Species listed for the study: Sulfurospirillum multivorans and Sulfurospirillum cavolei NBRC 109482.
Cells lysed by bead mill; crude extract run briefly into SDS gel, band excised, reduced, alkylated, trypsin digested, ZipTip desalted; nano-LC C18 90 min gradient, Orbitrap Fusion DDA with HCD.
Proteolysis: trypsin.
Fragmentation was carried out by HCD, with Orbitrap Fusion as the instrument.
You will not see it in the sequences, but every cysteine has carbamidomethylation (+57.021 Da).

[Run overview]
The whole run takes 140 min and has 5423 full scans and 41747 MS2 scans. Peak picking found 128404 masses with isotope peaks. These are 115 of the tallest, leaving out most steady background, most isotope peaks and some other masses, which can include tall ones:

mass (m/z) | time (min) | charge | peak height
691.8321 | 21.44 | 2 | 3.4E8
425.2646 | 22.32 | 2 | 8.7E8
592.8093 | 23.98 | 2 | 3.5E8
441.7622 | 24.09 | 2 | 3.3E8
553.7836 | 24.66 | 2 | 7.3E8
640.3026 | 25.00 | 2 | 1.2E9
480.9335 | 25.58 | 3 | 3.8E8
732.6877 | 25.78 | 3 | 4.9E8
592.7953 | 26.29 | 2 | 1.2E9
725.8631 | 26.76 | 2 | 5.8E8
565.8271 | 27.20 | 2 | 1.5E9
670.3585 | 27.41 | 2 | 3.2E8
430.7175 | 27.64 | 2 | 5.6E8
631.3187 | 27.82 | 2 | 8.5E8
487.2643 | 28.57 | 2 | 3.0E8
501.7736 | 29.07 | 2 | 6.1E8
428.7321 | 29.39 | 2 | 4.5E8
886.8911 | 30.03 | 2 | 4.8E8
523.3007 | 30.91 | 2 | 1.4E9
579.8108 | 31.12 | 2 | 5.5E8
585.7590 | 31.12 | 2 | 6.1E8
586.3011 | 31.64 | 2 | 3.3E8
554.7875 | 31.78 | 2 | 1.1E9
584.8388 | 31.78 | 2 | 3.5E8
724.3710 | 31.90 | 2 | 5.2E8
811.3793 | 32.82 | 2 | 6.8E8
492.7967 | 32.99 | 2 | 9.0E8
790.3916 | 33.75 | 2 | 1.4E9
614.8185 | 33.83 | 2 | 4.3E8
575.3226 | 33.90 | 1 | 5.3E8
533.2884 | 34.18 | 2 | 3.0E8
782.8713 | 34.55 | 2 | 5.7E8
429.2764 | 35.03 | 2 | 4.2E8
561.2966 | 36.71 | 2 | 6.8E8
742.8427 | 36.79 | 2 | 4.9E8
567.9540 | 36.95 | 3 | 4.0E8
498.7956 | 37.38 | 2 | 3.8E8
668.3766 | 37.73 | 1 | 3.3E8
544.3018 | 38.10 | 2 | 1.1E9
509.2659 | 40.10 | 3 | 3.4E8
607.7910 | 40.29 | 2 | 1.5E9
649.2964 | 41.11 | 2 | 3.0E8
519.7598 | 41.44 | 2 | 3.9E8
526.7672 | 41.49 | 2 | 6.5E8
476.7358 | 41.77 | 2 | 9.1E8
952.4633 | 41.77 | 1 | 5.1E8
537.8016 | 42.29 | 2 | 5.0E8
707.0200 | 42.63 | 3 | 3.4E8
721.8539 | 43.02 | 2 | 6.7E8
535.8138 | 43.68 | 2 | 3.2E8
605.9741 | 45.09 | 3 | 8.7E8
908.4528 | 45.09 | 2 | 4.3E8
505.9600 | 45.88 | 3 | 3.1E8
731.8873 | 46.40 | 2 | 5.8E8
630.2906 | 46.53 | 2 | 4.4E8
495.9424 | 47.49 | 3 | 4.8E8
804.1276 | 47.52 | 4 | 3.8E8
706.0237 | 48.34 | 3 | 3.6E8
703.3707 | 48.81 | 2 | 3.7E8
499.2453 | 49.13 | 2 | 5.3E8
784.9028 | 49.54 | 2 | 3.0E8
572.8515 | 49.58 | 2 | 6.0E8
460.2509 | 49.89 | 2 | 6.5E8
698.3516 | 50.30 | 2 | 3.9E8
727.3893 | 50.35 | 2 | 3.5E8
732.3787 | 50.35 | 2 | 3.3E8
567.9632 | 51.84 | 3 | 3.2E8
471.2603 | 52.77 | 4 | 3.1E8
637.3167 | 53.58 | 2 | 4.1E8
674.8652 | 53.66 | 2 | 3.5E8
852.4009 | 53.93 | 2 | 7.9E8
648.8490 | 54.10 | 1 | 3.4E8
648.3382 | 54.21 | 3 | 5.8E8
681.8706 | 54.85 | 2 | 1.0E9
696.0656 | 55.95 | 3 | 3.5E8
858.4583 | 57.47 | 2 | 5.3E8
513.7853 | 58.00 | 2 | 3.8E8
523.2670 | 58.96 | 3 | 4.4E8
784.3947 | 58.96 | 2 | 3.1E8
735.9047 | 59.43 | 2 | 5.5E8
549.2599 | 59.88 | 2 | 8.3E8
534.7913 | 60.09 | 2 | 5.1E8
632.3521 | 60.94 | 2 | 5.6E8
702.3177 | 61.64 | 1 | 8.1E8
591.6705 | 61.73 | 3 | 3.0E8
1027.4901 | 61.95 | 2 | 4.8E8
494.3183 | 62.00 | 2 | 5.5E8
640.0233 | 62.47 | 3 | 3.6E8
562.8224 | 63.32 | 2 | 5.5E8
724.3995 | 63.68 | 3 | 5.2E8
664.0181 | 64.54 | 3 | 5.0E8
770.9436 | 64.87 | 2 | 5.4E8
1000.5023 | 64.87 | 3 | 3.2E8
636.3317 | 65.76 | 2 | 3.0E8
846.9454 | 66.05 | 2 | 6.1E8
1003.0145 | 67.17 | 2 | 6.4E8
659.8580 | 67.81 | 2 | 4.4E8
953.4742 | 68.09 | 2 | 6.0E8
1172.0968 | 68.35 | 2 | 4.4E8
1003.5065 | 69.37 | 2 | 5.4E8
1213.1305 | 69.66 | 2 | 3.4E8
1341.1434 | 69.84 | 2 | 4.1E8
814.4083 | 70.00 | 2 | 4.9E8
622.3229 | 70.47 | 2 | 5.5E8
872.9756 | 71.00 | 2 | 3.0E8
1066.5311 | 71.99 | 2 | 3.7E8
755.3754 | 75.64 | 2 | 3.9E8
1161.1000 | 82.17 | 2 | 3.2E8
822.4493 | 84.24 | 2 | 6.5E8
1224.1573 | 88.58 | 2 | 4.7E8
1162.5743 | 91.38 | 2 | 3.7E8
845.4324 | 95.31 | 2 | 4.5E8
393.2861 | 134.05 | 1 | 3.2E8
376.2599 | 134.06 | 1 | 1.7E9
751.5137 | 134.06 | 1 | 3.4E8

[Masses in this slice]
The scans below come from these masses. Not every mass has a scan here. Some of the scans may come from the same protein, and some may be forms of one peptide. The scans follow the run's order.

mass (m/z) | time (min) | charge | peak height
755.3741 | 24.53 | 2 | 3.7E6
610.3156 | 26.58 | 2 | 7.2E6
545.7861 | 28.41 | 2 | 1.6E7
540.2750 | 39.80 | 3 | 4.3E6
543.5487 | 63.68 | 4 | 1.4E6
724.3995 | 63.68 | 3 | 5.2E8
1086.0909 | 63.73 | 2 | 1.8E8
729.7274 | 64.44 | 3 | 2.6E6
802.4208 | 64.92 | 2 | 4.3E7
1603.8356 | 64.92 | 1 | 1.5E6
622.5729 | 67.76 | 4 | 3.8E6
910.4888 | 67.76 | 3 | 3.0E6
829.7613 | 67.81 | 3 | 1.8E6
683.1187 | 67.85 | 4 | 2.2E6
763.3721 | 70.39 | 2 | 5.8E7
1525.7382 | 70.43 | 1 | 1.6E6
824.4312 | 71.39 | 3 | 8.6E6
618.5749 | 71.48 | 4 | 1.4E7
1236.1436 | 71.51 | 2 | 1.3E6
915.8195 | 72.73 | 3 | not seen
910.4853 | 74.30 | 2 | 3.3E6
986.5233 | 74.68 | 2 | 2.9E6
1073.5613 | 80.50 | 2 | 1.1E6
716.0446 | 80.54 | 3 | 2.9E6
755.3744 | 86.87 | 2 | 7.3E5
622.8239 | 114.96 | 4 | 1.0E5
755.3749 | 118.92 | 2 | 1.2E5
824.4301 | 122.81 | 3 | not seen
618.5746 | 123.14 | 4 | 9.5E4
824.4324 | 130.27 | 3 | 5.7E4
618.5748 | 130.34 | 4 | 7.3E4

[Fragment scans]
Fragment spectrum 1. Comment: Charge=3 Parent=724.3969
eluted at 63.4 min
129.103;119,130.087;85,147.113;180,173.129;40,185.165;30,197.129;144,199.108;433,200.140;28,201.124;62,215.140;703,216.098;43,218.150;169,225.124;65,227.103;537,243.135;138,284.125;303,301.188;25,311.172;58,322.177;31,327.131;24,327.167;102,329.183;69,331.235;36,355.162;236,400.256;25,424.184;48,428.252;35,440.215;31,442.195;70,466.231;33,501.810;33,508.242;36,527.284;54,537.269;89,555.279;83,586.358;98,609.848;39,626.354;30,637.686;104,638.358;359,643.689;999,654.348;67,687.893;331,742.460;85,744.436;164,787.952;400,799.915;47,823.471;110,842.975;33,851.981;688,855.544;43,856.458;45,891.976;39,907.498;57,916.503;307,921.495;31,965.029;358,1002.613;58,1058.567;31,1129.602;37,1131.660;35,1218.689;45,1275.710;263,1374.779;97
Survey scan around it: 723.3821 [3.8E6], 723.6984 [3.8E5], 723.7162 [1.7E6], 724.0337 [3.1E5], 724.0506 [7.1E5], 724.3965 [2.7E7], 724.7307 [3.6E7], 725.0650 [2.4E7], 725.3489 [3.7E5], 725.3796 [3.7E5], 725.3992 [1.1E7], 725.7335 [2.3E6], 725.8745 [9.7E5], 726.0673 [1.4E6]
Peptide call: ELPEGASLVGSEFIRPSALAK, 99%
Source protein: Aldehyde oxidoreductase (SMUL_2101, A0AA86AMD8)
Annotated peaks:
y19³⁺ 643.689
a2 215.140
y17²⁺ 851.981
internal-PE 227.103
internal-PE-CO 199.108
y15²⁺ 787.952
y12²⁺ 638.358
y19²⁺ 965.029
y13²⁺ 687.893
y18²⁺ 916.503
internal-PEG 284.125
y12 1275.710
internal-PEGA 355.162
y1 147.113
y2 218.150
y14²⁺ 744.436
b2 243.135
y1-H2O 129.103
y16²⁺ 823.471
y6 586.358
y13 1374.779
y1-NH3 130.087
y7 742.460
internal-PEGASL 555.279
internal-PEGAS 442.195
internal-GASL 329.183
b2-H2O 225.124
y2-NH3 201.124
y9 1002.613
y18-H2O²⁺ 907.498
y11 1218.689
internal-GAS 216.098
y8 855.544
y11²⁺ 609.848
y3 331.235
b5-H2O 508.242
y10 1131.660
y9²⁺ 501.810
y17-H2O²⁺ 842.975
b3-H2O 322.177
y2-H2O 200.140

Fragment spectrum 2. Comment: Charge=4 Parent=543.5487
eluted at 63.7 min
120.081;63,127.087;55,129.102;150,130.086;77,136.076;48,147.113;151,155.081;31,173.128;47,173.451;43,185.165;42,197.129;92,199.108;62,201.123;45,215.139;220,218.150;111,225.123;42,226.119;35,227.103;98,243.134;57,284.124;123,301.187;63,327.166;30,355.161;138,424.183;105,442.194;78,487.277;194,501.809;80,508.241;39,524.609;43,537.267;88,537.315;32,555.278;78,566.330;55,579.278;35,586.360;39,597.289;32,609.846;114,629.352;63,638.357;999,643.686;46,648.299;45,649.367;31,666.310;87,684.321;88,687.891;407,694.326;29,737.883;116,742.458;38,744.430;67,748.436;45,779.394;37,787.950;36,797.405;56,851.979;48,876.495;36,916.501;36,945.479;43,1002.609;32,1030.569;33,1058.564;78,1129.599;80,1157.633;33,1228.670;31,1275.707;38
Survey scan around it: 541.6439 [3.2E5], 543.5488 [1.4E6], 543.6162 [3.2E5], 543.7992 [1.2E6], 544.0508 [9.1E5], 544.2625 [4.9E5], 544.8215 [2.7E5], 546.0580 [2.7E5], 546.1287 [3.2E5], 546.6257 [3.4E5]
Same neutral mass as scan 1, at another charge and at about the same time. Recurring here: that scan's y12, y12²⁺, y13²⁺, y14²⁺, y15²⁺, y17²⁺, y18²⁺ and y19³⁺.
Peptide call: ELPEGASLVGSEFIRPSALAK, 99%
Source protein: Aldehyde oxidoreductase (SMUL_2101, A0AA86AMD8)
Annotated peaks:
y12²⁺ 638.357
y13²⁺ 687.891
a2 215.139
y1 147.113
y1-H2O 129.102
internal-PEGA 355.161
internal-PEG 284.124
y11²⁺ 609.846
y2 218.150
internal-PE 227.103
b7 684.321
b7-H2O 666.310
y9²⁺ 501.809
internal-PEGAS 442.194
internal-PEGASL 555.278
y1-NH3 130.086
y14²⁺ 744.430
immonium F 120.081
y12-H2O²⁺ 629.352
internal-PE-CO 199.108
b2 243.134
b8 797.405
y10²⁺ 566.330
y17²⁺ 851.979
y19³⁺ 643.686
y2-NH3 201.123
b2-H2O 225.123
b5-H2O 508.241
y6 586.360
y12 1275.707
y7 742.458
b8-H2O 779.394
y18²⁺ 916.501
y15²⁺ 787.950
b6-H2O 579.278
b6 597.289
y9 1002.609

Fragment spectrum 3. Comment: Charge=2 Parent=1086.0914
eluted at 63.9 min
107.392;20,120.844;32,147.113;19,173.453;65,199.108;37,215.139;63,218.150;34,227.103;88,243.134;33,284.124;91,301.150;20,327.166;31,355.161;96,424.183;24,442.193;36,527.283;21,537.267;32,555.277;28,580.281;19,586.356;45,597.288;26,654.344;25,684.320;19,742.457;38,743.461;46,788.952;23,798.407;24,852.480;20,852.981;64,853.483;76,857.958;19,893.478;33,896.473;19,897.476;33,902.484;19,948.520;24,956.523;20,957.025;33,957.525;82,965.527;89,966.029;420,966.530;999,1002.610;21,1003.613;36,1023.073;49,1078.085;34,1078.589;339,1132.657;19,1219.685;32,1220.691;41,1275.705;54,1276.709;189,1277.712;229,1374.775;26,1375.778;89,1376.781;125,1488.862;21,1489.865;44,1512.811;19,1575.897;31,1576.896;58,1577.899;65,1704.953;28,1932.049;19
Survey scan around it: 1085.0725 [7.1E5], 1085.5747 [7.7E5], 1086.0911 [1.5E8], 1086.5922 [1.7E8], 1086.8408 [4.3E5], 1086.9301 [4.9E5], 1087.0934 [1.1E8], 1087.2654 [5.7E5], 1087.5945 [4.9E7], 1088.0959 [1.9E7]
The same neutral mass as scan 1, in a different charge state and at about the same time. The peaks in common include scan 1's b2, y1, y2, y6, y7, y9, y12 and y13.
Peptide call: ELPEGASLVGSEFIRPSALAK, 90%
Source protein: Aldehyde oxidoreductase (SMUL_2101, A0AA86AMD8)
Annotated peaks:
a2 215.139
y12 1275.705
y6 586.356
y7 742.457
y2 218.150
b2 243.134
y13 1374.775
b6 597.288
y9 1002.610
b9 896.473
y1 147.113
b7 684.320

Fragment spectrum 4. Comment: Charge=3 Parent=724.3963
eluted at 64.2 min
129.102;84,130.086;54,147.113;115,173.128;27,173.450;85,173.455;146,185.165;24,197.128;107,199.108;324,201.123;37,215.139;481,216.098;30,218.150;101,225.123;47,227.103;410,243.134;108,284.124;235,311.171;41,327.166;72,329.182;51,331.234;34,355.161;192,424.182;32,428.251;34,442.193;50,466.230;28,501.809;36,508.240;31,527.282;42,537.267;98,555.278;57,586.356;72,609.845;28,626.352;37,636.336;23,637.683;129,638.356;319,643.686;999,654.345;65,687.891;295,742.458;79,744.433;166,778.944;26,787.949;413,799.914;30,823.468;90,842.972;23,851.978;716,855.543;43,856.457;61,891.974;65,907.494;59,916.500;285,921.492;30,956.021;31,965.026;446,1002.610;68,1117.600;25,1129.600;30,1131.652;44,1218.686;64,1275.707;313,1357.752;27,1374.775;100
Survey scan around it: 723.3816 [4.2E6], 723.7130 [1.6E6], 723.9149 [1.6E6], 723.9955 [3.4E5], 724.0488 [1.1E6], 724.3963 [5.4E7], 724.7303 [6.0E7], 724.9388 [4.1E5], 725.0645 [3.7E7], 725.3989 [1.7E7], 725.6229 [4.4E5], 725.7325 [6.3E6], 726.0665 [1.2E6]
Same neutral mass as scan 3, at another charge and at about the same time. Shared peaks include scan 3's b2, y1, y2, y6, y7, y9, y12 and y13.
Peptide call: ELPEGASLVGSEFIRPSALAK, 99%
Source protein: Aldehyde oxidoreductase (SMUL_2101, A0AA86AMD8)
Annotated peaks:
y19³⁺ 643.686
y17²⁺ 851.978
a2 215.139
y19²⁺ 965.026
y15²⁺ 787.949
internal-PE 227.103
internal-PE-CO 199.108
y12²⁺ 638.356
y12 1275.707
y13²⁺ 687.891
y18²⁺ 916.500
internal-PEG 284.124
internal-PEGA 355.161
y14²⁺ 744.433
y1 147.113
b2 243.134
y2 218.150
y13 1374.775
y16²⁺ 823.468
y1-H2O 129.102
y7 742.458
y6 586.356
y9 1002.610
y11 1218.686
y18-H2O²⁺ 907.494
internal-PEGASL 555.278
y1-NH3 130.086
internal-GASL 329.182
internal-PEGAS 442.193
b2-H2O 225.123
y10 1131.652
y8 855.543
y2-NH3 201.123
y9²⁺ 501.809
y3 331.234
y19-H2O²⁺ 956.021
b5-H2O 508.240
internal-GAS 216.098
y11²⁺ 609.845
y13-NH3 1357.752
y15-H2O²⁺ 778.944
y17-H2O²⁺ 842.972

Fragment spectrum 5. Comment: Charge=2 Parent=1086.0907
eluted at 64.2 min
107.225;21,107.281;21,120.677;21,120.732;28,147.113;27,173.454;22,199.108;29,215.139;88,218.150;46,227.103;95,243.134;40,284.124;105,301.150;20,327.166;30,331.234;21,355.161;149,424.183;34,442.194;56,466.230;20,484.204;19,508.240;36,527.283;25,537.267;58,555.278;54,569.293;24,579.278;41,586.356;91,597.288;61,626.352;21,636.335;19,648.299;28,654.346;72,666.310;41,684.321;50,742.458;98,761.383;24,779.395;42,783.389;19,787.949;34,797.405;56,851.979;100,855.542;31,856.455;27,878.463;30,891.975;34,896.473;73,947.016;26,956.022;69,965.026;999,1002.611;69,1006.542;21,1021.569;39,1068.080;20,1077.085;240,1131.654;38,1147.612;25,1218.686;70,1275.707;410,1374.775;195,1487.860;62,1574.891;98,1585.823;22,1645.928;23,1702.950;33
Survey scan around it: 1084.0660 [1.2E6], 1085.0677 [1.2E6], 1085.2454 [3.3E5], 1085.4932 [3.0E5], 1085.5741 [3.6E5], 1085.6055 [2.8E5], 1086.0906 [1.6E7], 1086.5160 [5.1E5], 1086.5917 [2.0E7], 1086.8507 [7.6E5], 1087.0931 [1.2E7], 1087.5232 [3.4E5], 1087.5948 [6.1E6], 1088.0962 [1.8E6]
The same neutral mass as scan 4, in a different charge state and at about the same time. Shared peaks include scan 4's y9, y10, y11, y12, y13, y15²⁺, y17²⁺ and y19²⁺.
Peptide call: ELPEGASLVGSEFIRPSALAK, 99%
Source protein: Aldehyde oxidoreductase (SMUL_2101, A0AA86AMD8)
Annotated peaks:
y19²⁺ 965.026
y12 1275.707
prec-H2O²⁺ 1077.085
y13 1374.775
internal-PEGA 355.161
internal-PEG 284.124
y17²⁺ 851.979
y7 742.458
y15 1574.891
internal-PE 227.103
y6 586.356
a2 215.139
b9 896.473
y11 1218.686
y19-H2O²⁺ 956.022
y9 1002.611
y14 1487.860
b6 597.288
b8 797.405
internal-PEGAS 442.194
internal-PEGASL 555.278
b7 684.321
y2 218.150
b8-H2O 779.395
b6-H2O 579.278
b7-H2O 666.310
b2 243.134
y20²⁺ 1021.569
y10 1131.654
b5-H2O 508.240
y15²⁺ 787.949
y17 1702.950
y8 855.542
b9-H2O 878.463
internal-PE-CO 199.108
y1 147.113
a6 569.293
y16 1645.928
b15 1585.823
y3 331.234

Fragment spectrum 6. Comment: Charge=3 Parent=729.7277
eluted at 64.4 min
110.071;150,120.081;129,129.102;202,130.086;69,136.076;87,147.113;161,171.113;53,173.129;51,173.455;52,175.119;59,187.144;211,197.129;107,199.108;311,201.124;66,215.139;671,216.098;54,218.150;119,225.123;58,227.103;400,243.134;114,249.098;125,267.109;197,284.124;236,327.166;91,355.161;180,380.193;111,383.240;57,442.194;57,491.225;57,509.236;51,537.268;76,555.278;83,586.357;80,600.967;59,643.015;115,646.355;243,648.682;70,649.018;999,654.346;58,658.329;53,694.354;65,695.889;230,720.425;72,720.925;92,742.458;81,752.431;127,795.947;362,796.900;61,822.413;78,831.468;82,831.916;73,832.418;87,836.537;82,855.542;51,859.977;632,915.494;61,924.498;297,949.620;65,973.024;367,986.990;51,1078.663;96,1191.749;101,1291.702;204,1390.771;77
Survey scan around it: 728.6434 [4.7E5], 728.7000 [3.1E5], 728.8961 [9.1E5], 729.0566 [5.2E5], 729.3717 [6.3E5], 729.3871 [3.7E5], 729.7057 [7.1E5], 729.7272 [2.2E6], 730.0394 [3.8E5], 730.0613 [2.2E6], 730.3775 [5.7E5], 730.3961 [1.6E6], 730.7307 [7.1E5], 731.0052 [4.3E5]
Peptide call: none found

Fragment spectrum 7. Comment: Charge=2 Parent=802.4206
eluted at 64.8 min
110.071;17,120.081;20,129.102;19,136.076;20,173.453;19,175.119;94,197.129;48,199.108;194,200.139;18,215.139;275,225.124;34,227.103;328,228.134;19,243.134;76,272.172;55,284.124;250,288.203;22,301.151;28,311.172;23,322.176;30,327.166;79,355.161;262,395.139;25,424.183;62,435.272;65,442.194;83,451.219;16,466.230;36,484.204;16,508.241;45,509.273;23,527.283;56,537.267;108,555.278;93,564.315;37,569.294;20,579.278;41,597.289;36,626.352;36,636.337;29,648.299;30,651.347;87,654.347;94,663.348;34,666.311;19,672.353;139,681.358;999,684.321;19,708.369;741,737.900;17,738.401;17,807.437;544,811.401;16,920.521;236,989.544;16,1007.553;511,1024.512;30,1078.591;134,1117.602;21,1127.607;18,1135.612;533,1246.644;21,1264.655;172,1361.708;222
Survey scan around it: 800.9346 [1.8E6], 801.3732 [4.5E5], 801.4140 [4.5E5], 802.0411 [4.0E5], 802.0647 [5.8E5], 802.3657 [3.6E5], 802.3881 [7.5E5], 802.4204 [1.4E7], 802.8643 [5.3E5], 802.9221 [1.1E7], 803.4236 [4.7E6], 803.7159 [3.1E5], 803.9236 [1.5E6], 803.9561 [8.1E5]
Compared with scan 2, this peptide measures about 567.34 Da lighter. Shared peaks include scan 2's b2, b6 and b7. Shifted by that mass: scan 2's y7 to 175.119 (y1 here), y9 to 435.272 (y3 here), y12 to 708.369 (y6 here).
Peptide call: ELPEGASLVGSEFIR, 99%
Source protein: Aldehyde oxidoreductase (SMUL_2101, A0AA86AMD8)
Annotated peaks:
y13²⁺ 681.358
y6 708.369
y7 807.437
y11 1135.612
y9 1007.553
internal-PE 227.103
a2 215.139
internal-PEGA 355.161
internal-PEG 284.124
y8 920.521
y13 1361.708
internal-PE-CO 199.108
y12 1264.655
y13-H2O²⁺ 672.353
y10 1078.591
y1 175.119
internal-PEGASL 555.278
y5 651.347
internal-PEGAS 442.194
b2 243.134
y3 435.272
b5-H2O 508.241
b6-H2O 579.278
y4 564.315
b6 597.289
b2-H2O 225.124
b3-H2O 322.176
y2 288.203
y11-H2O 1117.602
y12-H2O 1246.644
immonium F 120.081
a6 569.294
b7 684.321
b7-H2O 666.311
y14²⁺ iso1 738.401
y14²⁺ 737.900
b4-H2O 451.219
y9-H2O 989.544

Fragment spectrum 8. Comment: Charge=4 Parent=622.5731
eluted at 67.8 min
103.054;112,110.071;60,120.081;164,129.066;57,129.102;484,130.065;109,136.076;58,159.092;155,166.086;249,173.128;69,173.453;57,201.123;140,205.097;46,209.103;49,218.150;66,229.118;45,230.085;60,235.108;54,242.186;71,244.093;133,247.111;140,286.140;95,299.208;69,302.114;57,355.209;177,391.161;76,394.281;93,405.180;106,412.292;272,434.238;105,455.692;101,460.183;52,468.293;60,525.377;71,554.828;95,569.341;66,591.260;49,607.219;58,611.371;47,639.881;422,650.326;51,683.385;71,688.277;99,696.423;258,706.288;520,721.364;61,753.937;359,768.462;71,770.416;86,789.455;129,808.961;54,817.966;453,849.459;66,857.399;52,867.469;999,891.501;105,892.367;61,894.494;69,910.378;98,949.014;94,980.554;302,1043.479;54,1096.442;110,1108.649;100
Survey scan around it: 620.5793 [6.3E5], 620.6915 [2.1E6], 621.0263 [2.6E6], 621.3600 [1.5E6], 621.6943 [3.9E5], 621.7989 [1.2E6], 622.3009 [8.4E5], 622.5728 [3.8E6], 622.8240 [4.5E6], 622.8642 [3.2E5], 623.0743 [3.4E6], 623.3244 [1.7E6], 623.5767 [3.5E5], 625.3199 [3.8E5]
Peptide call: VM[Oxidation]GTWDFGADLGLKLPSNTLHAK, 99%
Source protein: Aldehyde oxidoreductase (SMUL_2101, A0AA86AMD8)
Annotated peaks:
y8 867.469
b6 706.288
y1-H2O 129.102
y16²⁺ 817.966
y12²⁺ 639.881
y14²⁺ 753.937
y9 980.554
internal-LGLK 412.292
y13²⁺ 696.423
y3 355.209
immonium F 120.081
immonium W 159.092
y2-NH3 201.123
b2 247.111
internal-GAD 244.093
y15²⁺ 789.455
b10 1096.442
b4 405.180
y8²⁺ 434.238
y17²⁺ 891.501
y10 1108.649
b6-H2O 688.277
b8 910.378
internal-DLG 286.140
y10²⁺ 554.828
y18²⁺ 949.014
y7 770.416
internal-DFGA 391.161
internal-LK 242.186
y6 683.385
internal-GLK 299.208
y5 569.341
y2 218.150
y8-H2O 849.459
b8-H2O 892.367
immonium H 110.071
y4 468.293
internal-GA 129.066
internal-WD 302.114
y16-H2O²⁺ 808.961
internal-GTWD 460.183
internal-PSNTLH 650.326
b5 591.260
internal-HA 209.103
y11²⁺ 611.371
internal-FG 205.097
internal-DL 229.118

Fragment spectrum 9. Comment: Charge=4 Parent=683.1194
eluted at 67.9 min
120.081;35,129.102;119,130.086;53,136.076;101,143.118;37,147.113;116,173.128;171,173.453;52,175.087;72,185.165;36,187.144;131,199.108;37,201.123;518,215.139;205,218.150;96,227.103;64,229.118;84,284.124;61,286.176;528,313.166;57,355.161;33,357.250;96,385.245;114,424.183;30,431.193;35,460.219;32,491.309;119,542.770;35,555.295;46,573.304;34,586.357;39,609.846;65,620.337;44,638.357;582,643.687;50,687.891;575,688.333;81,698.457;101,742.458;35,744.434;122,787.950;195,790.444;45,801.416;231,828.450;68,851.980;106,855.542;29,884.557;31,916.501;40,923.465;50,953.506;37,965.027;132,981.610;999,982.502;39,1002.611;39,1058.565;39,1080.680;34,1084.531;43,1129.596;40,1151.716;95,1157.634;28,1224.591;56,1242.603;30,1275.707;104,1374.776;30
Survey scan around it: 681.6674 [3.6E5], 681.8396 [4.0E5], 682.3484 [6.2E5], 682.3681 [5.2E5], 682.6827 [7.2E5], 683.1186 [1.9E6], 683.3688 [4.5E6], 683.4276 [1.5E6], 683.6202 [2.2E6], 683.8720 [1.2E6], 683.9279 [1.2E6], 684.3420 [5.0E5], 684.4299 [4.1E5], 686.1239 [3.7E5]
Relative to scan 1, this peptide measures about 558.28 Da heavier. Recurring here: scan 1's y13, y13²⁺, y14²⁺, y15²⁺, y17²⁺, y18²⁺, y19²⁺ and y19³⁺. Shifted by that mass: that scan's b2 to 801.416 (b6 here).
Peptide call: DIW[Oxidation]KELPEGASLVGSEFIRPSALAK, 90%
Source protein: Aldehyde oxidoreductase (SMUL_2101, A0AA86AMD8)
Annotated peaks:
y12²⁺ 638.357
y13²⁺ 687.891
a2 201.123
b6 801.416
y15²⁺ 787.950
y19²⁺ 965.027
y14²⁺ 744.434
y1-H2O 129.102
y1 147.113
y4-NH3 385.245
y17²⁺ 851.980
y12 1275.707
y2 218.150
b2 229.118
b5 688.333
y11²⁺ 609.846
internal-PE 227.103
internal-PEG 284.124
b11-H2O 1224.591
y1-NH3 130.086
y19³⁺ 643.687
b9 1084.531
y18²⁺ 916.501
y9 1002.611
y6 586.357
internal-PE-CO 199.108
b9²⁺ 542.770
b3 431.193
y7 742.458
immonium F 120.081
internal-IW[Oxidation]KE 573.304
internal-PEGA 355.161
internal-W[Oxidation]KE 460.219
b11 1242.603
y13 1374.776
y8 855.542

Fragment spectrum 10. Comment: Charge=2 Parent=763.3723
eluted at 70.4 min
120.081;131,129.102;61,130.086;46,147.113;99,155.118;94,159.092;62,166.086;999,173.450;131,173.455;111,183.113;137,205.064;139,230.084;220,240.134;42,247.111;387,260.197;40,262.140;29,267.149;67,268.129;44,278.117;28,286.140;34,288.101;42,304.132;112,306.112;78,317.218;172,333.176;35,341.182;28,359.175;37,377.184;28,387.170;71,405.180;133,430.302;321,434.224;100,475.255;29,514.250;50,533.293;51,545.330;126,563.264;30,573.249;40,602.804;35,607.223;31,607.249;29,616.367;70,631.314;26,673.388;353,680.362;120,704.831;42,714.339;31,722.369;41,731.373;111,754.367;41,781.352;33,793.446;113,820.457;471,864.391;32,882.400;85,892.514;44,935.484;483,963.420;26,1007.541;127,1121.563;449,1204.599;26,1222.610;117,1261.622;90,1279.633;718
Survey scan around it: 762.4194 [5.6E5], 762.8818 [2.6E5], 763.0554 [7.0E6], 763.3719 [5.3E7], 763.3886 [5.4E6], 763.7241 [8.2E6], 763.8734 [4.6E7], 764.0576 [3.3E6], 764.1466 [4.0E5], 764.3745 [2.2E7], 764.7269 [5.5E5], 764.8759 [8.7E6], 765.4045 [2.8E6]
Against scan 8, the neutral mass is about 961.53 Da lighter. Recurring here: that scan's b2 and b4. Moved by the same mass: that scan's y10 to 147.113 (y1 here).
Peptide call: VM[Oxidation]GTWDFGADLGLK, 99%
Source protein: Aldehyde oxidoreductase (SMUL_2101, A0AA86AMD8)
Annotated peaks:
y12 1279.633
y9 935.484
y8 820.457
y10 1121.563
b2 247.111
y7 673.388
y4 430.302
y3 317.218
internal-M[Oxidation]G 205.064
b2-CH4SO 183.113
b4 405.180
immonium F 120.081
y5 545.330
y11 1222.610
b3 304.132
prec-CH4SO²⁺ 731.373
y1 147.113
y12-H2O 1261.622
internal-M[Oxidation]GT 306.112
b4-H2O 387.170
y6 616.367
immonium W 159.092
y1-H2O 129.102
y1-NH3 130.086
internal-M[Oxidation]GT-H2O 288.101
y13-H2O²⁺ 704.831
b3-CH4SO 240.134
prec-H2O²⁺ 754.367
y2 260.197
b5-H2O 573.249
y11-H2O²⁺ 602.804
internal-DLG 286.140
b4-CH4SO 341.182
a4 377.184
y11-H2O 1204.599
y12-H2O²⁺ 631.314
Another precursor seems to contribute: FFDKNETPSTIDVIFVTADK, 3+, precursor 763.06. Ions: y2 262.140, y3 333.176, y4 434.224, y5 533.293, y6 680.362, b6 781.352, y7 793.446, b7 882.400, y8 892.514, y9 1007.541

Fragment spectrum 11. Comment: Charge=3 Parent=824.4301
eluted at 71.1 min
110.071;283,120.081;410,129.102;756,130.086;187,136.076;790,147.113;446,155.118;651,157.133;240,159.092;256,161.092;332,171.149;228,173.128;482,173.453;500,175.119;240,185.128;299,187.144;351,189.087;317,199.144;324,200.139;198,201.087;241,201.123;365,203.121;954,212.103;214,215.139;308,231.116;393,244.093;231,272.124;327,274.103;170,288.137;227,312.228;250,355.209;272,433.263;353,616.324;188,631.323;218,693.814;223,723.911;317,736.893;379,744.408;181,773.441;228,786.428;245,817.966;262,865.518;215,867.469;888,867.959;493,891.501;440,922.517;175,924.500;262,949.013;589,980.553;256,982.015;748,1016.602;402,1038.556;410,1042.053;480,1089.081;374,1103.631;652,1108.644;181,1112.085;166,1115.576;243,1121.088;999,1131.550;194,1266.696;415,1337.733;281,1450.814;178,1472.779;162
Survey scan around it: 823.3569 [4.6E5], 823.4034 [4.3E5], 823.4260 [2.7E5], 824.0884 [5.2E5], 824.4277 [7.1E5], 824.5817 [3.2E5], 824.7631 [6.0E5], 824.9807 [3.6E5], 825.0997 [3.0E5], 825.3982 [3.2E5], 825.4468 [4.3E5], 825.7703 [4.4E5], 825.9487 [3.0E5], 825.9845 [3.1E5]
Relative to scan 8, this peptide measures about 15.99 Da lighter. The peaks in common include that scan's y3, y8, y9, y10, y16²⁺, y17²⁺ and y18²⁺. Moved by the same mass: scan 8's b2 to 231.116.
Peptide call: VMGTWDFGADLGLKLPSNTLHAK, 99%
Source protein: Aldehyde oxidoreductase (SMUL_2101, A0AA86AMD8)
Annotated peaks:
y21²⁺ 1121.088
a2 203.121
y8 867.469
y1-H2O 129.102
y18²⁺ 949.013
y19²⁺ 1042.053
y1 147.113
y17²⁺ 891.501
immonium F 120.081
b2 231.116
y2-NH3 201.123
immonium H 110.071
y3 355.209
y16²⁺ 817.966
y9 980.553
immonium W 159.092
internal-GAD 244.093
b3 288.137
y2-H2O 200.139
y1-NH3 130.086
y10 1108.644
y21-H2O²⁺ 1112.085

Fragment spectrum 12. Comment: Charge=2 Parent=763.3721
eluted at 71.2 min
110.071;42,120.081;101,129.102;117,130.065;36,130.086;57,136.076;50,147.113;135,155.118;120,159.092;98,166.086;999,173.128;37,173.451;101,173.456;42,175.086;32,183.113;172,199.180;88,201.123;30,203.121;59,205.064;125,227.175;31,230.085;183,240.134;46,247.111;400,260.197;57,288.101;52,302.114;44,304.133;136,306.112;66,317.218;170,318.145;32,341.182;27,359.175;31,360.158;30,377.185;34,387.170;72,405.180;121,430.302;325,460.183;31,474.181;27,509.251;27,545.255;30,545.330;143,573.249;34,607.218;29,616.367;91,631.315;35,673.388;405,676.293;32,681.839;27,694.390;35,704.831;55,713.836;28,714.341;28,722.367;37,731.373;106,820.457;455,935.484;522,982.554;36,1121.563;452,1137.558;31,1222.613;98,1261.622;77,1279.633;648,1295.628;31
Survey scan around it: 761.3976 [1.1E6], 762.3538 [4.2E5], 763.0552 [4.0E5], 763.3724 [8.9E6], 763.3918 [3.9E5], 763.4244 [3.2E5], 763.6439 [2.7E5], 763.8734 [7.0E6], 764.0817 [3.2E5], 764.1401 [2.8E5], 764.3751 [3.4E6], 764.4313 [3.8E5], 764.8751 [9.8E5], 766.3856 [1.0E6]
Same precursor as scan 10. The peaks in common include scan 10's y5, y6, y7, y8, y9, y10, y11 and y12.
Peptide call: VM[Oxidation]GTWDFGADLGLK, 99%
Source protein: Aldehyde oxidoreductase (SMUL_2101, A0AA86AMD8)
Annotated peaks:
y12 1279.633
y9 935.484
y8 820.457
y10 1121.563
y7 673.388
b2 247.111
y4 430.302
b2-CH4SO 183.113
y3 317.218
y5 545.330
b3 304.133
y1 147.113
internal-M[Oxidation]G 205.064
b4 405.180
y1-H2O 129.102
prec-CH4SO²⁺ 731.373
immonium F 120.081
y11 1222.613
immonium W 159.092
y6 616.367
y12-H2O 1261.622
b4-H2O 387.170
internal-M[Oxidation]GT 306.112
y1-NH3 130.086
y2 260.197
y13-H2O²⁺ 704.831
internal-M[Oxidation]GT-H2O 288.101
b3-CH4SO 240.134
internal-WD 302.114
y12-H2O²⁺ 631.315
a4 377.185
b5-H2O 573.249
internal-GTWD 460.183
y13²⁺ iso1 714.341
y13²⁺ 713.836
b4-CH4SO 341.182
y13-CH4SO²⁺ 681.839

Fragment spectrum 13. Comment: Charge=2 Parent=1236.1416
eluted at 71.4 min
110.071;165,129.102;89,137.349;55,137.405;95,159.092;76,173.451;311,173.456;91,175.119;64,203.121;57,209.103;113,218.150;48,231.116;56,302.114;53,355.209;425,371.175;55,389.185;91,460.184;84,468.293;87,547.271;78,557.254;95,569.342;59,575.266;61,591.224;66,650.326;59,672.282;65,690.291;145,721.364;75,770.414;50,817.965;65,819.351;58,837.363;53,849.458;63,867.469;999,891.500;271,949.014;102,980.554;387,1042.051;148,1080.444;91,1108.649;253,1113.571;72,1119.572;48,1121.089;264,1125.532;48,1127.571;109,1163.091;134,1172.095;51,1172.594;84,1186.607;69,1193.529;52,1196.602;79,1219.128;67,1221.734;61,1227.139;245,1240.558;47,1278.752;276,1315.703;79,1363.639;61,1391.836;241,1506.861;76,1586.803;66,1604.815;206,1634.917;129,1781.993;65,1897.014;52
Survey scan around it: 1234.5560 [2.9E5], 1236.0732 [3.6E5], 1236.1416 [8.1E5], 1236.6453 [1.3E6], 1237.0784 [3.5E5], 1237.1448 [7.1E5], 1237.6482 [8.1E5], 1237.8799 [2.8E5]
Same neutral mass as scan 11, in a different charge state and at about the same time. The peaks in common include scan 11's y8, y9, y10, y16²⁺, y17²⁺, y18²⁺, y19²⁺ and y21²⁺.
Peptide call: VMGTWDFGADLGLKLPSNTLHAK, 99%
Source protein: Aldehyde oxidoreductase (SMUL_2101, A0AA86AMD8)
Annotated peaks:
y8 867.469
y3 355.209
y9 980.554
y12 1278.752
y17²⁺ 891.500
y21²⁺ 1121.089
y10 1108.649
prec-H2O²⁺ 1227.139
y13 1391.836
b15 1604.815
immonium H 110.071
y19²⁺ 1042.051
b6 690.291
b22²⁺ 1163.091
y16 1634.917
internal-HA 209.103
b21²⁺ 1127.571
y18²⁺ 949.014
b5-H2O 557.254
b4 389.185
b10 1080.444
y1-H2O 129.102
y4 468.293
internal-GTWD 460.184
a5 547.271
y14 1506.861
immonium W 159.092
y22²⁺ 1186.607
b15-H2O 1586.803
y16²⁺ 817.965
y17 1781.993
b6-H2O 672.282
y8-H2O 849.458
b5 575.266
b13 1363.639
y11 1221.734
internal-PSNTLH 650.326
y5 569.342
b7-H2O 819.351
a2 203.121
b2 231.116
b4-H2O 371.175
b7 837.363
internal-WD 302.114
b11 1193.529
y18 1897.014
y7 770.414
y2 218.150

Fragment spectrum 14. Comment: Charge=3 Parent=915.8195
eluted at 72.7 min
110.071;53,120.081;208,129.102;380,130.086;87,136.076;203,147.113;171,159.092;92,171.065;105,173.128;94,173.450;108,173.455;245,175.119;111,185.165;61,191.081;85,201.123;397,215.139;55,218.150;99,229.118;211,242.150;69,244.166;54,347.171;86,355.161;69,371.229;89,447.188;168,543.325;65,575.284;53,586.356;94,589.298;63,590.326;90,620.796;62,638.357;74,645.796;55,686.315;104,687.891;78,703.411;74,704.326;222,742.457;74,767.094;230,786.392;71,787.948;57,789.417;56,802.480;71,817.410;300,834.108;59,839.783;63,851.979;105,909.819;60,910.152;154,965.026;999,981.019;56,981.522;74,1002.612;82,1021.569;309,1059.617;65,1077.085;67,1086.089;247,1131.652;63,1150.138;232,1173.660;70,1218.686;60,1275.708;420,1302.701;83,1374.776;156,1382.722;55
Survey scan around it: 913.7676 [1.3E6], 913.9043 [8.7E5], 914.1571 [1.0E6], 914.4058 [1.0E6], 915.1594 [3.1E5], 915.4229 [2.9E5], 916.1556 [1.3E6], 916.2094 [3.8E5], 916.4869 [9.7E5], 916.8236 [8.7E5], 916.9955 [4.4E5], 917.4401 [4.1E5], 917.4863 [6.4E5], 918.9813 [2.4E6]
Against scan 9, the neutral mass is about 15.99 Da heavier. Recurring here: scan 9's y9, y12, y12²⁺, y13, y13²⁺, y15²⁺, y17²⁺ and y19²⁺. Moved by the same mass: that scan's b3 to 447.188, b5 to 704.326, b6 to 817.410.
Peptide call: DIW[Dioxidation]KELPEGASLVGSEFIRPSALAK, 90%
Source protein: Aldehyde oxidoreductase (SMUL_2101, A0AA86AMD8)
Annotated peaks:
y19²⁺ 965.026
y12 1275.708
a2 201.123
y1-H2O 129.102
y20²⁺ 1021.569
b6 817.410
y21²⁺ 1086.089
y22²⁺ 1150.138
y22³⁺ 767.094
b5 704.326
b2 229.118
immonium F 120.081
y1 147.113
b3 447.188
y13 1374.776
prec-NH3³⁺ 910.152
y17²⁺ 851.979
b5-H2O 686.315
y2 218.150
y6 586.356
immonium W 159.092
internal-KEL 371.229
y1-NH3 130.086
internal-W[Dioxidation]K 347.171
y9 1002.612
y13²⁺ 687.891
y12²⁺ 638.357
y7 742.457
internal-PEGA 355.161
y21-H2O²⁺ 1077.085
y10 1131.652
y23³⁺ 839.783
internal-IW[Dioxidation]KE 589.298
b11-H2O²⁺ 620.796
y11 1218.686
prec-H2O³⁺ 909.819
y15²⁺ 787.948
a6 789.417
b4 575.284

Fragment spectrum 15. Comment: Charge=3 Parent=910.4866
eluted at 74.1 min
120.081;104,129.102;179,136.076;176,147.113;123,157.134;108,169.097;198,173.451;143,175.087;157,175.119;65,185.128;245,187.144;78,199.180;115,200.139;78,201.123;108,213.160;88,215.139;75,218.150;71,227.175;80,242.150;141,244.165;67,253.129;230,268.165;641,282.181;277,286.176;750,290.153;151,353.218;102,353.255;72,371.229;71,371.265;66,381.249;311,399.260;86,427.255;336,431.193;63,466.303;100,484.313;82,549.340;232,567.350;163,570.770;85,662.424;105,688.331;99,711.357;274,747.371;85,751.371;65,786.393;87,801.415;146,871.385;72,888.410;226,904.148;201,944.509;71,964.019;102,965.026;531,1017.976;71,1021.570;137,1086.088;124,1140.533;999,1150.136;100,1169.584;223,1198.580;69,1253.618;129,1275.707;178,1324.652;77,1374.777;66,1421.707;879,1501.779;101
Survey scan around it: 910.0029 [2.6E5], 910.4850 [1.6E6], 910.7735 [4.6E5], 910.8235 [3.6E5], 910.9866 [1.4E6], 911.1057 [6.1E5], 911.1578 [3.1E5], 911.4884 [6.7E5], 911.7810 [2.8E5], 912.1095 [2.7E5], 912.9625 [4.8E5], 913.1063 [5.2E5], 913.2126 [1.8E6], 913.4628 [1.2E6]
Peptide call: DIW[Oxidation]KELPEGASLVGSEFIRPSALAK, 40%
Source protein: Aldehyde oxidoreductase (SMUL_2101, A0AA86AMD8), if the peptide is right
Annotated peaks:
y19²⁺ 965.026
y1-H2O 129.102
y12 1275.707
b6 801.415
y20²⁺ 1021.570
y21²⁺ 1086.088
y1 147.113
a2 201.123
immonium F 120.081
y22²⁺ 1150.136
b5 688.331
y2-H2O 200.139
y2 218.150
y13 1374.777
b3 431.193

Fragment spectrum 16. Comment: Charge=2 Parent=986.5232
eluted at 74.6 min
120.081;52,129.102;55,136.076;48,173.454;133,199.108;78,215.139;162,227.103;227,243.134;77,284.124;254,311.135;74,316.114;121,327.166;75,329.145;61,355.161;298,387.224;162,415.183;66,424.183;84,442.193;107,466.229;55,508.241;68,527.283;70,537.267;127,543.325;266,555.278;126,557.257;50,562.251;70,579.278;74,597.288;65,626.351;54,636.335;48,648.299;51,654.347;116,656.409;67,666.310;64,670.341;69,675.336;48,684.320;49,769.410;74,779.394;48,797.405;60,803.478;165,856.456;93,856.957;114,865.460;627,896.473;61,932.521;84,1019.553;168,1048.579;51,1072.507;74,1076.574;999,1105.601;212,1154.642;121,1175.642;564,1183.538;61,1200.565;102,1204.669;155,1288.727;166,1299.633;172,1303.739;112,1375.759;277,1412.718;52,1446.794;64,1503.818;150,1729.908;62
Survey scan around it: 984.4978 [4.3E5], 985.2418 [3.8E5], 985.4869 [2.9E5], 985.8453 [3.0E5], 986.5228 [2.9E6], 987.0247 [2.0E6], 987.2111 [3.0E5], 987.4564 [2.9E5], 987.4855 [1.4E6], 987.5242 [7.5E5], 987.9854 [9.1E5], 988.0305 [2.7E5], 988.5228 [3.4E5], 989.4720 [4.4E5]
Relative to scan 2, the neutral mass is about 199.13 Da lighter. Shared peaks include that scan's b2, b6, b7 and b8. Shifted by that mass: scan 2's y6 to 387.224 (y4 here), y7 to 543.325 (y5 here), y9 to 803.478 (y7 here), y12 to 1076.574 (y10 here).
Peptide call: ELPEGASLVGSEFIRPSAL, 99%
Source protein: Aldehyde oxidoreductase (SMUL_2101, A0AA86AMD8)
Annotated peaks:
y10 1076.574
y17²⁺ 865.460
y11 1175.642
internal-PEGA 355.161
y13 1375.759
y5 543.325
internal-PEG 284.124
internal-PE 227.103
y9 1019.553
y12 1288.727
y7 803.478
y4 387.224
a2 215.139
y15 1503.818
internal-PEGASL 555.278
y17-H2O²⁺ iso1 856.957
internal-PEGAS 442.193
y17-H2O²⁺ 856.456
y8 932.521
internal-PE-CO 199.108
b2 243.134
a8 769.410
b6-H2O 579.278
b5-H2O 508.241
y6 656.409
b6 597.288
y14 1446.794
b7-H2O 666.310
y17 1729.908
b9 896.473
b8 797.405
immonium F 120.081
b7 684.320
b8-H2O 779.394

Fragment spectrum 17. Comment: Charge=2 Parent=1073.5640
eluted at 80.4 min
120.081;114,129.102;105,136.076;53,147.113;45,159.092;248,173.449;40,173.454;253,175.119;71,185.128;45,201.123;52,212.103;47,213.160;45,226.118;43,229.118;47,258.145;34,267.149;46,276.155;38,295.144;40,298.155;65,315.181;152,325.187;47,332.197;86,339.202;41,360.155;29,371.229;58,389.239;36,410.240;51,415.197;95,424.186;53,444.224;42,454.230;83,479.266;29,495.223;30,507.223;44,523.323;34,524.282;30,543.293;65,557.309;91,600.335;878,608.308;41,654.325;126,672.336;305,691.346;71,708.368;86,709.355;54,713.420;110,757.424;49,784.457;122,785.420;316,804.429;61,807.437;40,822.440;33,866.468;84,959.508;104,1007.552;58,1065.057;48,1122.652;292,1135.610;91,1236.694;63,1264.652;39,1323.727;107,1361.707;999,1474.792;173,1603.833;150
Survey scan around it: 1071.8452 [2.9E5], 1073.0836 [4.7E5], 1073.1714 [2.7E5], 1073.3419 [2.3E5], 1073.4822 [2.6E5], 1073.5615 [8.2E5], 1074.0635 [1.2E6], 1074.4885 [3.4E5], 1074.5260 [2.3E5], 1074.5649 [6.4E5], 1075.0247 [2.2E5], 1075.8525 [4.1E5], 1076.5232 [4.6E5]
Against scan 7, this peptide measures about 542.29 Da heavier. Recurring here: scan 7's y1, y6, y7, y9, y11, y12 and y13. Moved by the same mass: that scan's b2 to 785.420 (b6 here).
Peptide call: DIWKELPEGASLVGSEFIR, 99%
Source protein: Aldehyde oxidoreductase (SMUL_2101, A0AA86AMD8)
Annotated peaks:
y13 1361.707
b6 785.420
b5 672.336
immonium W 159.092
y14 1474.792
internal-WK 315.181
y15 1603.833
b5-H2O 654.325
immonium F 120.081
y17²⁺ 959.508
b3 415.197
internal-IWKE 557.309
y11 1135.610
y6 708.368
y16²⁺ 866.468
y1 175.119
y6-NH3 691.346
b4 543.293
y9 1007.552
internal-KEL 371.229
a2 201.123
a6 757.424
prec-NH3²⁺ 1065.057
b2 229.118
internal-LV 213.160
internal-WKE 444.224
y7 807.437
y12 1264.652
internal-KE 258.145

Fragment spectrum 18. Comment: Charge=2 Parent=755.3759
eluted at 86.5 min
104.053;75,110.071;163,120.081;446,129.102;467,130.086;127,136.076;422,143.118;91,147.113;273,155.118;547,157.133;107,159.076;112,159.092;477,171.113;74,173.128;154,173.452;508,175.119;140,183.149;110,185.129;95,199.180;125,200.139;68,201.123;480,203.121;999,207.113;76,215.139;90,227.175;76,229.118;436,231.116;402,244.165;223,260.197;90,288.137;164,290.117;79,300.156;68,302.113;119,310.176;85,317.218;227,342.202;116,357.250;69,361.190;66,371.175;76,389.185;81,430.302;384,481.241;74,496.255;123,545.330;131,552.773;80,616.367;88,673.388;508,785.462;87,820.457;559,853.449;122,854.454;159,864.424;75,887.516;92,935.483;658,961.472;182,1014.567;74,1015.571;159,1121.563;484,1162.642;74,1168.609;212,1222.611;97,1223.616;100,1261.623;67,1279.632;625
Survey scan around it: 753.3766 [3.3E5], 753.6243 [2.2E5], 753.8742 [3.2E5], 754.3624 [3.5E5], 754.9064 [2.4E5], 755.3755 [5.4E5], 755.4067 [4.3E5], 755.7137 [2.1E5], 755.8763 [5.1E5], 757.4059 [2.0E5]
Against scan 12, the neutral mass is about 15.99 Da lighter. Shared peaks include that scan's y5, y6, y7, y8, y9, y10, y11 and y12. Moved by the same mass: that scan's b2 to 231.116, b3 to 288.137, b4 to 389.185.
Peptide call: VMGTWDFGADLGLK, 99%
Source protein: Aldehyde oxidoreductase (SMUL_2101, A0AA86AMD8)
Annotated peaks:
a2 203.121
y9 935.483
y12 1279.632
y8 820.457
y7 673.388
y10 1121.563
internal-DL-CO 201.123
immonium W 159.092
y1-H2O 129.102
immonium F 120.081
internal-DL 229.118
b2 231.116
y4 430.302
y1 147.113
y3 317.218
b3 288.137
y5 545.330
y1-NH3 130.086
internal-WD 302.113
internal-GT 159.076
y11 iso1 1223.616
y11 1222.611
internal-LG-CO 143.118
y2 260.197
y6 616.367
b4 389.185
y10-NH3²⁺ 552.773
internal-MGT 290.117
b4-H2O 371.175
immonium M 104.053
internal-LG 171.113
internal-ADL 300.156
y12-H2O 1261.623
a4 361.190

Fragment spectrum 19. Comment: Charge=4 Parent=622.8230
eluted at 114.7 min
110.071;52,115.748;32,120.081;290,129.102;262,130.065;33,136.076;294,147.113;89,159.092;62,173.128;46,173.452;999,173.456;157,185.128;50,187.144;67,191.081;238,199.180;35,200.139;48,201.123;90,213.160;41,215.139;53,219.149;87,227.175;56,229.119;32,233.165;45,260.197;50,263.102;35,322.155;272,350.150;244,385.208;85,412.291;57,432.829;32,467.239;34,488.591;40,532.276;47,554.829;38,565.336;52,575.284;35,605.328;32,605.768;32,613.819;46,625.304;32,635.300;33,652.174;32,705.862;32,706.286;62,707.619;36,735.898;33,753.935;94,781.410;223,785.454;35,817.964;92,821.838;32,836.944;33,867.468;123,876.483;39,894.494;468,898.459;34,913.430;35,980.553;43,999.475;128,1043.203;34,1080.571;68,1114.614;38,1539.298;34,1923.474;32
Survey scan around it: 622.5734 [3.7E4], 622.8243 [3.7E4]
Peptide call: VM[Oxidation]GTWDFGADLGLKLPSNTLHAK as its M+1 isotope, 55% / VMGTW[Oxidation]DFGADLGLKLPSNTLHAK as its M+1 isotope, 30%
Source protein: Aldehyde oxidoreductase (SMUL_2101, A0AA86AMD8)
Annotated peaks, taking the likeliest candidate:
immonium F 120.081
y1-H2O 129.102
y8 867.468
y14²⁺ 753.935
y16²⁺ 817.964
y2-NH3 201.123
y1 147.113
immonium W 159.092
b6 706.286
immonium H 110.071
y2-H2O 200.139
y9 980.553
y10²⁺ 554.829

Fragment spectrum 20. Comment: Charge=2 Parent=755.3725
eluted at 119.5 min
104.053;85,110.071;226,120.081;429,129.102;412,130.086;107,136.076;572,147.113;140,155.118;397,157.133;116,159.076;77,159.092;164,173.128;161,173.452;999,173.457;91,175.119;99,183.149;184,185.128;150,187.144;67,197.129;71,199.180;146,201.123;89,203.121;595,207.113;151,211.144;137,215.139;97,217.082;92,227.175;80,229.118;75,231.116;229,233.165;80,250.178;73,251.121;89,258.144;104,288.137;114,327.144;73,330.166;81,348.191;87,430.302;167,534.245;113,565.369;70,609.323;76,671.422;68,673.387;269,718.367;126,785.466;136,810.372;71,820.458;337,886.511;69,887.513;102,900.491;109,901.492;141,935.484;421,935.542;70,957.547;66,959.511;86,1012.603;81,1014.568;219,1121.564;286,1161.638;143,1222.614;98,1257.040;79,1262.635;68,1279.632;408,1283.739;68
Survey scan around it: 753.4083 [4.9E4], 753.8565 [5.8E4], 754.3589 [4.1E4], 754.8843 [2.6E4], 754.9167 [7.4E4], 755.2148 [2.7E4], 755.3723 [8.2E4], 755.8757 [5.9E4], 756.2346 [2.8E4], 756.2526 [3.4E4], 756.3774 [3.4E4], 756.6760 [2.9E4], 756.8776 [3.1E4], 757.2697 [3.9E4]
Same precursor as scan 18, but 33 min later. The peaks in common include scan 18's y1, y4, y7, y8, y9, y10, y11 and y12.
Peptide call: VMGTWDFGADLGLK, 99%
Source protein: Aldehyde oxidoreductase (SMUL_2101, A0AA86AMD8)
Annotated peaks:
a2 203.121
immonium F 120.081
y9 935.484
y1-H2O 129.102
y12 1279.632
y8 820.458
y10 1121.564
y7 673.387
b2 231.116
y4 430.302
immonium W 159.092
y1 147.113
b3 288.137
y1-NH3 130.086
y11 1222.614
immonium M 104.053

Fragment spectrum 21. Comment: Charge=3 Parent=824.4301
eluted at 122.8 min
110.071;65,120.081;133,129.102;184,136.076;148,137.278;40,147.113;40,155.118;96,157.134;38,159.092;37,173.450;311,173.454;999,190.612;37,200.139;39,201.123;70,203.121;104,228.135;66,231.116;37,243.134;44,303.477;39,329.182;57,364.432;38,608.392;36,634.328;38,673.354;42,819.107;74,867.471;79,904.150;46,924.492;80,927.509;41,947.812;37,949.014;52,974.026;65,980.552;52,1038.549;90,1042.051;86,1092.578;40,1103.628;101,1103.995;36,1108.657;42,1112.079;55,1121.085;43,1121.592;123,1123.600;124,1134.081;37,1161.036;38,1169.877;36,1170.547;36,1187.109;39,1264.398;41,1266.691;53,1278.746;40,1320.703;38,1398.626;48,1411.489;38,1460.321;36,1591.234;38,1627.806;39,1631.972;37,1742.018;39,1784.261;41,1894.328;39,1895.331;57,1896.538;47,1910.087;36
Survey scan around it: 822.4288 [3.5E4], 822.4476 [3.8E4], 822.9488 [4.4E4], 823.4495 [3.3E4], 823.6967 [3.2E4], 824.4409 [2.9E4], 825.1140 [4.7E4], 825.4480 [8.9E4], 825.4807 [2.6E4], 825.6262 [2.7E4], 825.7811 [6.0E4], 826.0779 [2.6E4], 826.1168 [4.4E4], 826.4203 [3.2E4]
Same precursor as scan 11, but 52 min later. The peaks in common include scan 11's b2, y1, y8, y9, y10, y18²⁺, y19²⁺ and y21²⁺.
Peptide call: VMGTWDFGADLGLKLPSNTLHAK, 90%
Source protein: Aldehyde oxidoreductase (SMUL_2101, A0AA86AMD8)
Annotated peaks:
y1-H2O 129.102
immonium F 120.081
a2 203.121
y19²⁺ 1042.051
y8 867.471
y2-NH3 201.123
immonium H 110.071
internal-NTL 329.182
y21-H2O²⁺ 1112.079
y9 980.552
y18²⁺ 949.014
y21²⁺ 1121.085
y10 1108.657
y20²⁺ 1092.578
y12 1278.746
y1 147.113
y2-H2O 200.139
b2 231.116
immonium W 159.092

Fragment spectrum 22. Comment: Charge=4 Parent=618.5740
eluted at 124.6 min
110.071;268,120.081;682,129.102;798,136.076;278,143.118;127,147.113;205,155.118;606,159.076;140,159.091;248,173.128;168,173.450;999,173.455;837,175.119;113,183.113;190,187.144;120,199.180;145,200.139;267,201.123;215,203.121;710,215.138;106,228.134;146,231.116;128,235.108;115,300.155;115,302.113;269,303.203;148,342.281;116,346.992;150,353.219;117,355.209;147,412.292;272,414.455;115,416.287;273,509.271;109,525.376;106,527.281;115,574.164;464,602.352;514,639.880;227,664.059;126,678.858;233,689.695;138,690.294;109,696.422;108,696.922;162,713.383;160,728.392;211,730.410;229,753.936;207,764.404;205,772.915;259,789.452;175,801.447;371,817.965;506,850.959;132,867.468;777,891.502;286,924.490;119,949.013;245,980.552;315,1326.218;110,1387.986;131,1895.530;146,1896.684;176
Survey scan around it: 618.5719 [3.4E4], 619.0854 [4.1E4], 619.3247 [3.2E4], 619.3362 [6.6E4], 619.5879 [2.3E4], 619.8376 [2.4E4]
Same neutral mass as scan 11, in a different charge state, but 53 min later. Recurring here: scan 11's b2, y1, y3, y8, y9, y16²⁺, y17²⁺ and y18²⁺.
Peptide call: VMGTWDFGADLGLKLPSNTLHAK, 99%
Source protein: Aldehyde oxidoreductase (SMUL_2101, A0AA86AMD8)
Annotated peaks:
y1-H2O 129.102
y8 867.468
a2 203.121
immonium F 120.081
y16²⁺ 817.965
y9 980.552
y17²⁺ 891.502
internal-LGLK 412.292
immonium H 110.071
y2-H2O 200.139
immonium W 159.091
y18²⁺ 949.013
y12²⁺ 639.880
y2-NH3 201.123
y14²⁺ 753.936
y1 147.113
y15²⁺ 789.452
y13²⁺ iso1 696.922
y3 355.209
b2 231.116
internal-ADL 300.155
b6 690.294
y13²⁺ 696.422
Another precursor seems to contribute: QVGLEVFVVHHEVAQAQGEIGVK, 4+, precursor 619.09. Ions: b2 228.134, y3 303.203, y4 416.287, b5 527.281, y6 602.352, y7 730.410, y8 801.447

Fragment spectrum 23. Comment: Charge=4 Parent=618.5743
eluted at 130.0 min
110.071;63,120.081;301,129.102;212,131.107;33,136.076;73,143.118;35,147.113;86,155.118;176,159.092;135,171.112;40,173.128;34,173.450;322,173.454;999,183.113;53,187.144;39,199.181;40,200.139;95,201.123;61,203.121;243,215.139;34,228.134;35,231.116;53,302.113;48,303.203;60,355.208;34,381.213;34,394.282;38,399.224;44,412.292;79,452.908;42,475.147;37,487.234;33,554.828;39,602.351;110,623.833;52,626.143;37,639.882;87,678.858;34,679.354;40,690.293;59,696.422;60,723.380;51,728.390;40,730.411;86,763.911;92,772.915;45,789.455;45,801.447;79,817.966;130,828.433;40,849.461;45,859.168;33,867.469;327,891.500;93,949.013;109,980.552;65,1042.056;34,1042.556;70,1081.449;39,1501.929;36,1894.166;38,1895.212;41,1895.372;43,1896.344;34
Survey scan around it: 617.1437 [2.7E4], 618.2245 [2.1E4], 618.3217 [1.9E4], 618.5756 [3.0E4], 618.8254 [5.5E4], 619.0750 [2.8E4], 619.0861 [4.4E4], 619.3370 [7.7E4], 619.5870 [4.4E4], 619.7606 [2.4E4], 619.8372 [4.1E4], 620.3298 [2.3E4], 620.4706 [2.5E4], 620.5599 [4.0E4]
Same neutral mass as scan 11, at another charge, but 59 min later. The peaks in common include that scan's y1, y3, y8, y9, y16²⁺, y17²⁺, y18²⁺ and y19²⁺.
Peptide call: VMGTWDFGADLGLKLPSNTLHAK, 99%
Source protein: Aldehyde oxidoreductase (SMUL_2101, A0AA86AMD8)
Annotated peaks:
y8 867.469
immonium F 120.081
a2 203.121
y1-H2O 129.102
immonium W 159.092
y16²⁺ 817.966
y18²⁺ 949.013
y2-H2O 200.139
y17²⁺ 891.500
y12²⁺ 639.882
y1 147.113
internal-LGLK 412.292
y19²⁺ iso1 1042.556
y9 980.552
immonium H 110.071
y2-NH3 201.123
y13²⁺ 696.422
b6 690.293
b2 231.116
y15²⁺ 789.455
y8-H2O 849.461
internal-DLGL 399.224
y10²⁺ 554.828
y19²⁺ 1042.056
y3 355.208
Another precursor seems to contribute: QVGLEVFVVHHEVAQAQGEIGVK, 4+, precursor 619.09. Ions: b2 228.134, y3 303.203, y6 602.351, y7 730.411, y8 801.447

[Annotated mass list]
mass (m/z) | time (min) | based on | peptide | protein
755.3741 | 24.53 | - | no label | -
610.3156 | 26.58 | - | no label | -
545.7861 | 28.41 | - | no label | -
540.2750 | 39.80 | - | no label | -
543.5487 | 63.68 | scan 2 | ELPEGASLVGSEFIRPSALAK | Aldehyde oxidoreductase (A0AA86AMD8)
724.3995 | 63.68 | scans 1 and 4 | ELPEGASLVGSEFIRPSALAK | Aldehyde oxidoreductase (A0AA86AMD8)
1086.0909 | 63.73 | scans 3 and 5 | ELPEGASLVGSEFIRPSALAK | Aldehyde oxidoreductase (A0AA86AMD8)
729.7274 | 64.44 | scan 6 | no label | -
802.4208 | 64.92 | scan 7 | ELPEGASLVGSEFIR | Aldehyde oxidoreductase (A0AA86AMD8)
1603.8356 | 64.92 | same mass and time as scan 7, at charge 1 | ELPEGASLVGSEFIR | Aldehyde oxidoreductase (A0AA86AMD8)
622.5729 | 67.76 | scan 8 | VM[Oxidation]GTWDFGADLGLKLPSNTLHAK | Aldehyde oxidoreductase (A0AA86AMD8)
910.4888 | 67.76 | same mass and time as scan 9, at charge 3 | DIW[Oxidation]KELPEGASLVGSEFIRPSALAK | Aldehyde oxidoreductase (A0AA86AMD8)
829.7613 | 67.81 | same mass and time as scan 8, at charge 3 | VM[Oxidation]GTWDFGADLGLKLPSNTLHAK | Aldehyde oxidoreductase (A0AA86AMD8)
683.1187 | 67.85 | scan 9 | DIW[Oxidation]KELPEGASLVGSEFIRPSALAK | Aldehyde oxidoreductase (A0AA86AMD8)
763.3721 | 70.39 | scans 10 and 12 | VM[Oxidation]GTWDFGADLGLK | Aldehyde oxidoreductase (A0AA86AMD8)
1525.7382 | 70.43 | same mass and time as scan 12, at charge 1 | VM[Oxidation]GTWDFGADLGLK | Aldehyde oxidoreductase (A0AA86AMD8)
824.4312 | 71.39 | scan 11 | VMGTWDFGADLGLKLPSNTLHAK | Aldehyde oxidoreductase (A0AA86AMD8)
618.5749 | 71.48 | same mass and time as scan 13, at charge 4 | VMGTWDFGADLGLKLPSNTLHAK | Aldehyde oxidoreductase (A0AA86AMD8)
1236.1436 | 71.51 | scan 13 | VMGTWDFGADLGLKLPSNTLHAK | Aldehyde oxidoreductase (A0AA86AMD8)
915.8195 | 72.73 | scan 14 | DIW[Dioxidation]KELPEGASLVGSEFIRPSALAK | Aldehyde oxidoreductase (A0AA86AMD8)
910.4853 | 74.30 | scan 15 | DIW[Oxidation]KELPEGASLVGSEFIRPSALAK (only a guess) | Aldehyde oxidoreductase (A0AA86AMD8), if the peptide is right
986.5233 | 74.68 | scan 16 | ELPEGASLVGSEFIRPSAL | Aldehyde oxidoreductase (A0AA86AMD8)
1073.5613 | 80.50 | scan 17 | DIWKELPEGASLVGSEFIR | Aldehyde oxidoreductase (A0AA86AMD8)
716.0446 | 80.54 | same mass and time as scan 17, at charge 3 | DIWKELPEGASLVGSEFIR | Aldehyde oxidoreductase (A0AA86AMD8)
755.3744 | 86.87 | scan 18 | VMGTWDFGADLGLK | Aldehyde oxidoreductase (A0AA86AMD8)
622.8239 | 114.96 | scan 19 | VM[Oxidation]GTWDFGADLGLKLPSNTLHAK as its M+1 isotope (site uncertain) | Aldehyde oxidoreductase (A0AA86AMD8)
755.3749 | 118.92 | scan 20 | VMGTWDFGADLGLK | Aldehyde oxidoreductase (A0AA86AMD8)
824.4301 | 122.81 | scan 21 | VMGTWDFGADLGLKLPSNTLHAK | Aldehyde oxidoreductase (A0AA86AMD8)
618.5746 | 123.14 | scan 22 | VMGTWDFGADLGLKLPSNTLHAK | Aldehyde oxidoreductase (A0AA86AMD8)
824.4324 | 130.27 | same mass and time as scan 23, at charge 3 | VMGTWDFGADLGLKLPSNTLHAK | Aldehyde oxidoreductase (A0AA86AMD8)
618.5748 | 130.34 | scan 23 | VMGTWDFGADLGLKLPSNTLHAK | Aldehyde oxidoreductase (A0AA86AMD8)

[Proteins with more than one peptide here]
- Scans 1, 2, 3, 4, 5, 7, 8, 9, 10, 11, 12, 13, 14, 16, 17, 18, 19, 20, 21, 22 and 23: 7 peptides of Aldehyde oxidoreductase (SMUL_2101, A0AA86AMD8). These scans cover residues 164-211 of its 906 residues. Scan 15 may belong here too.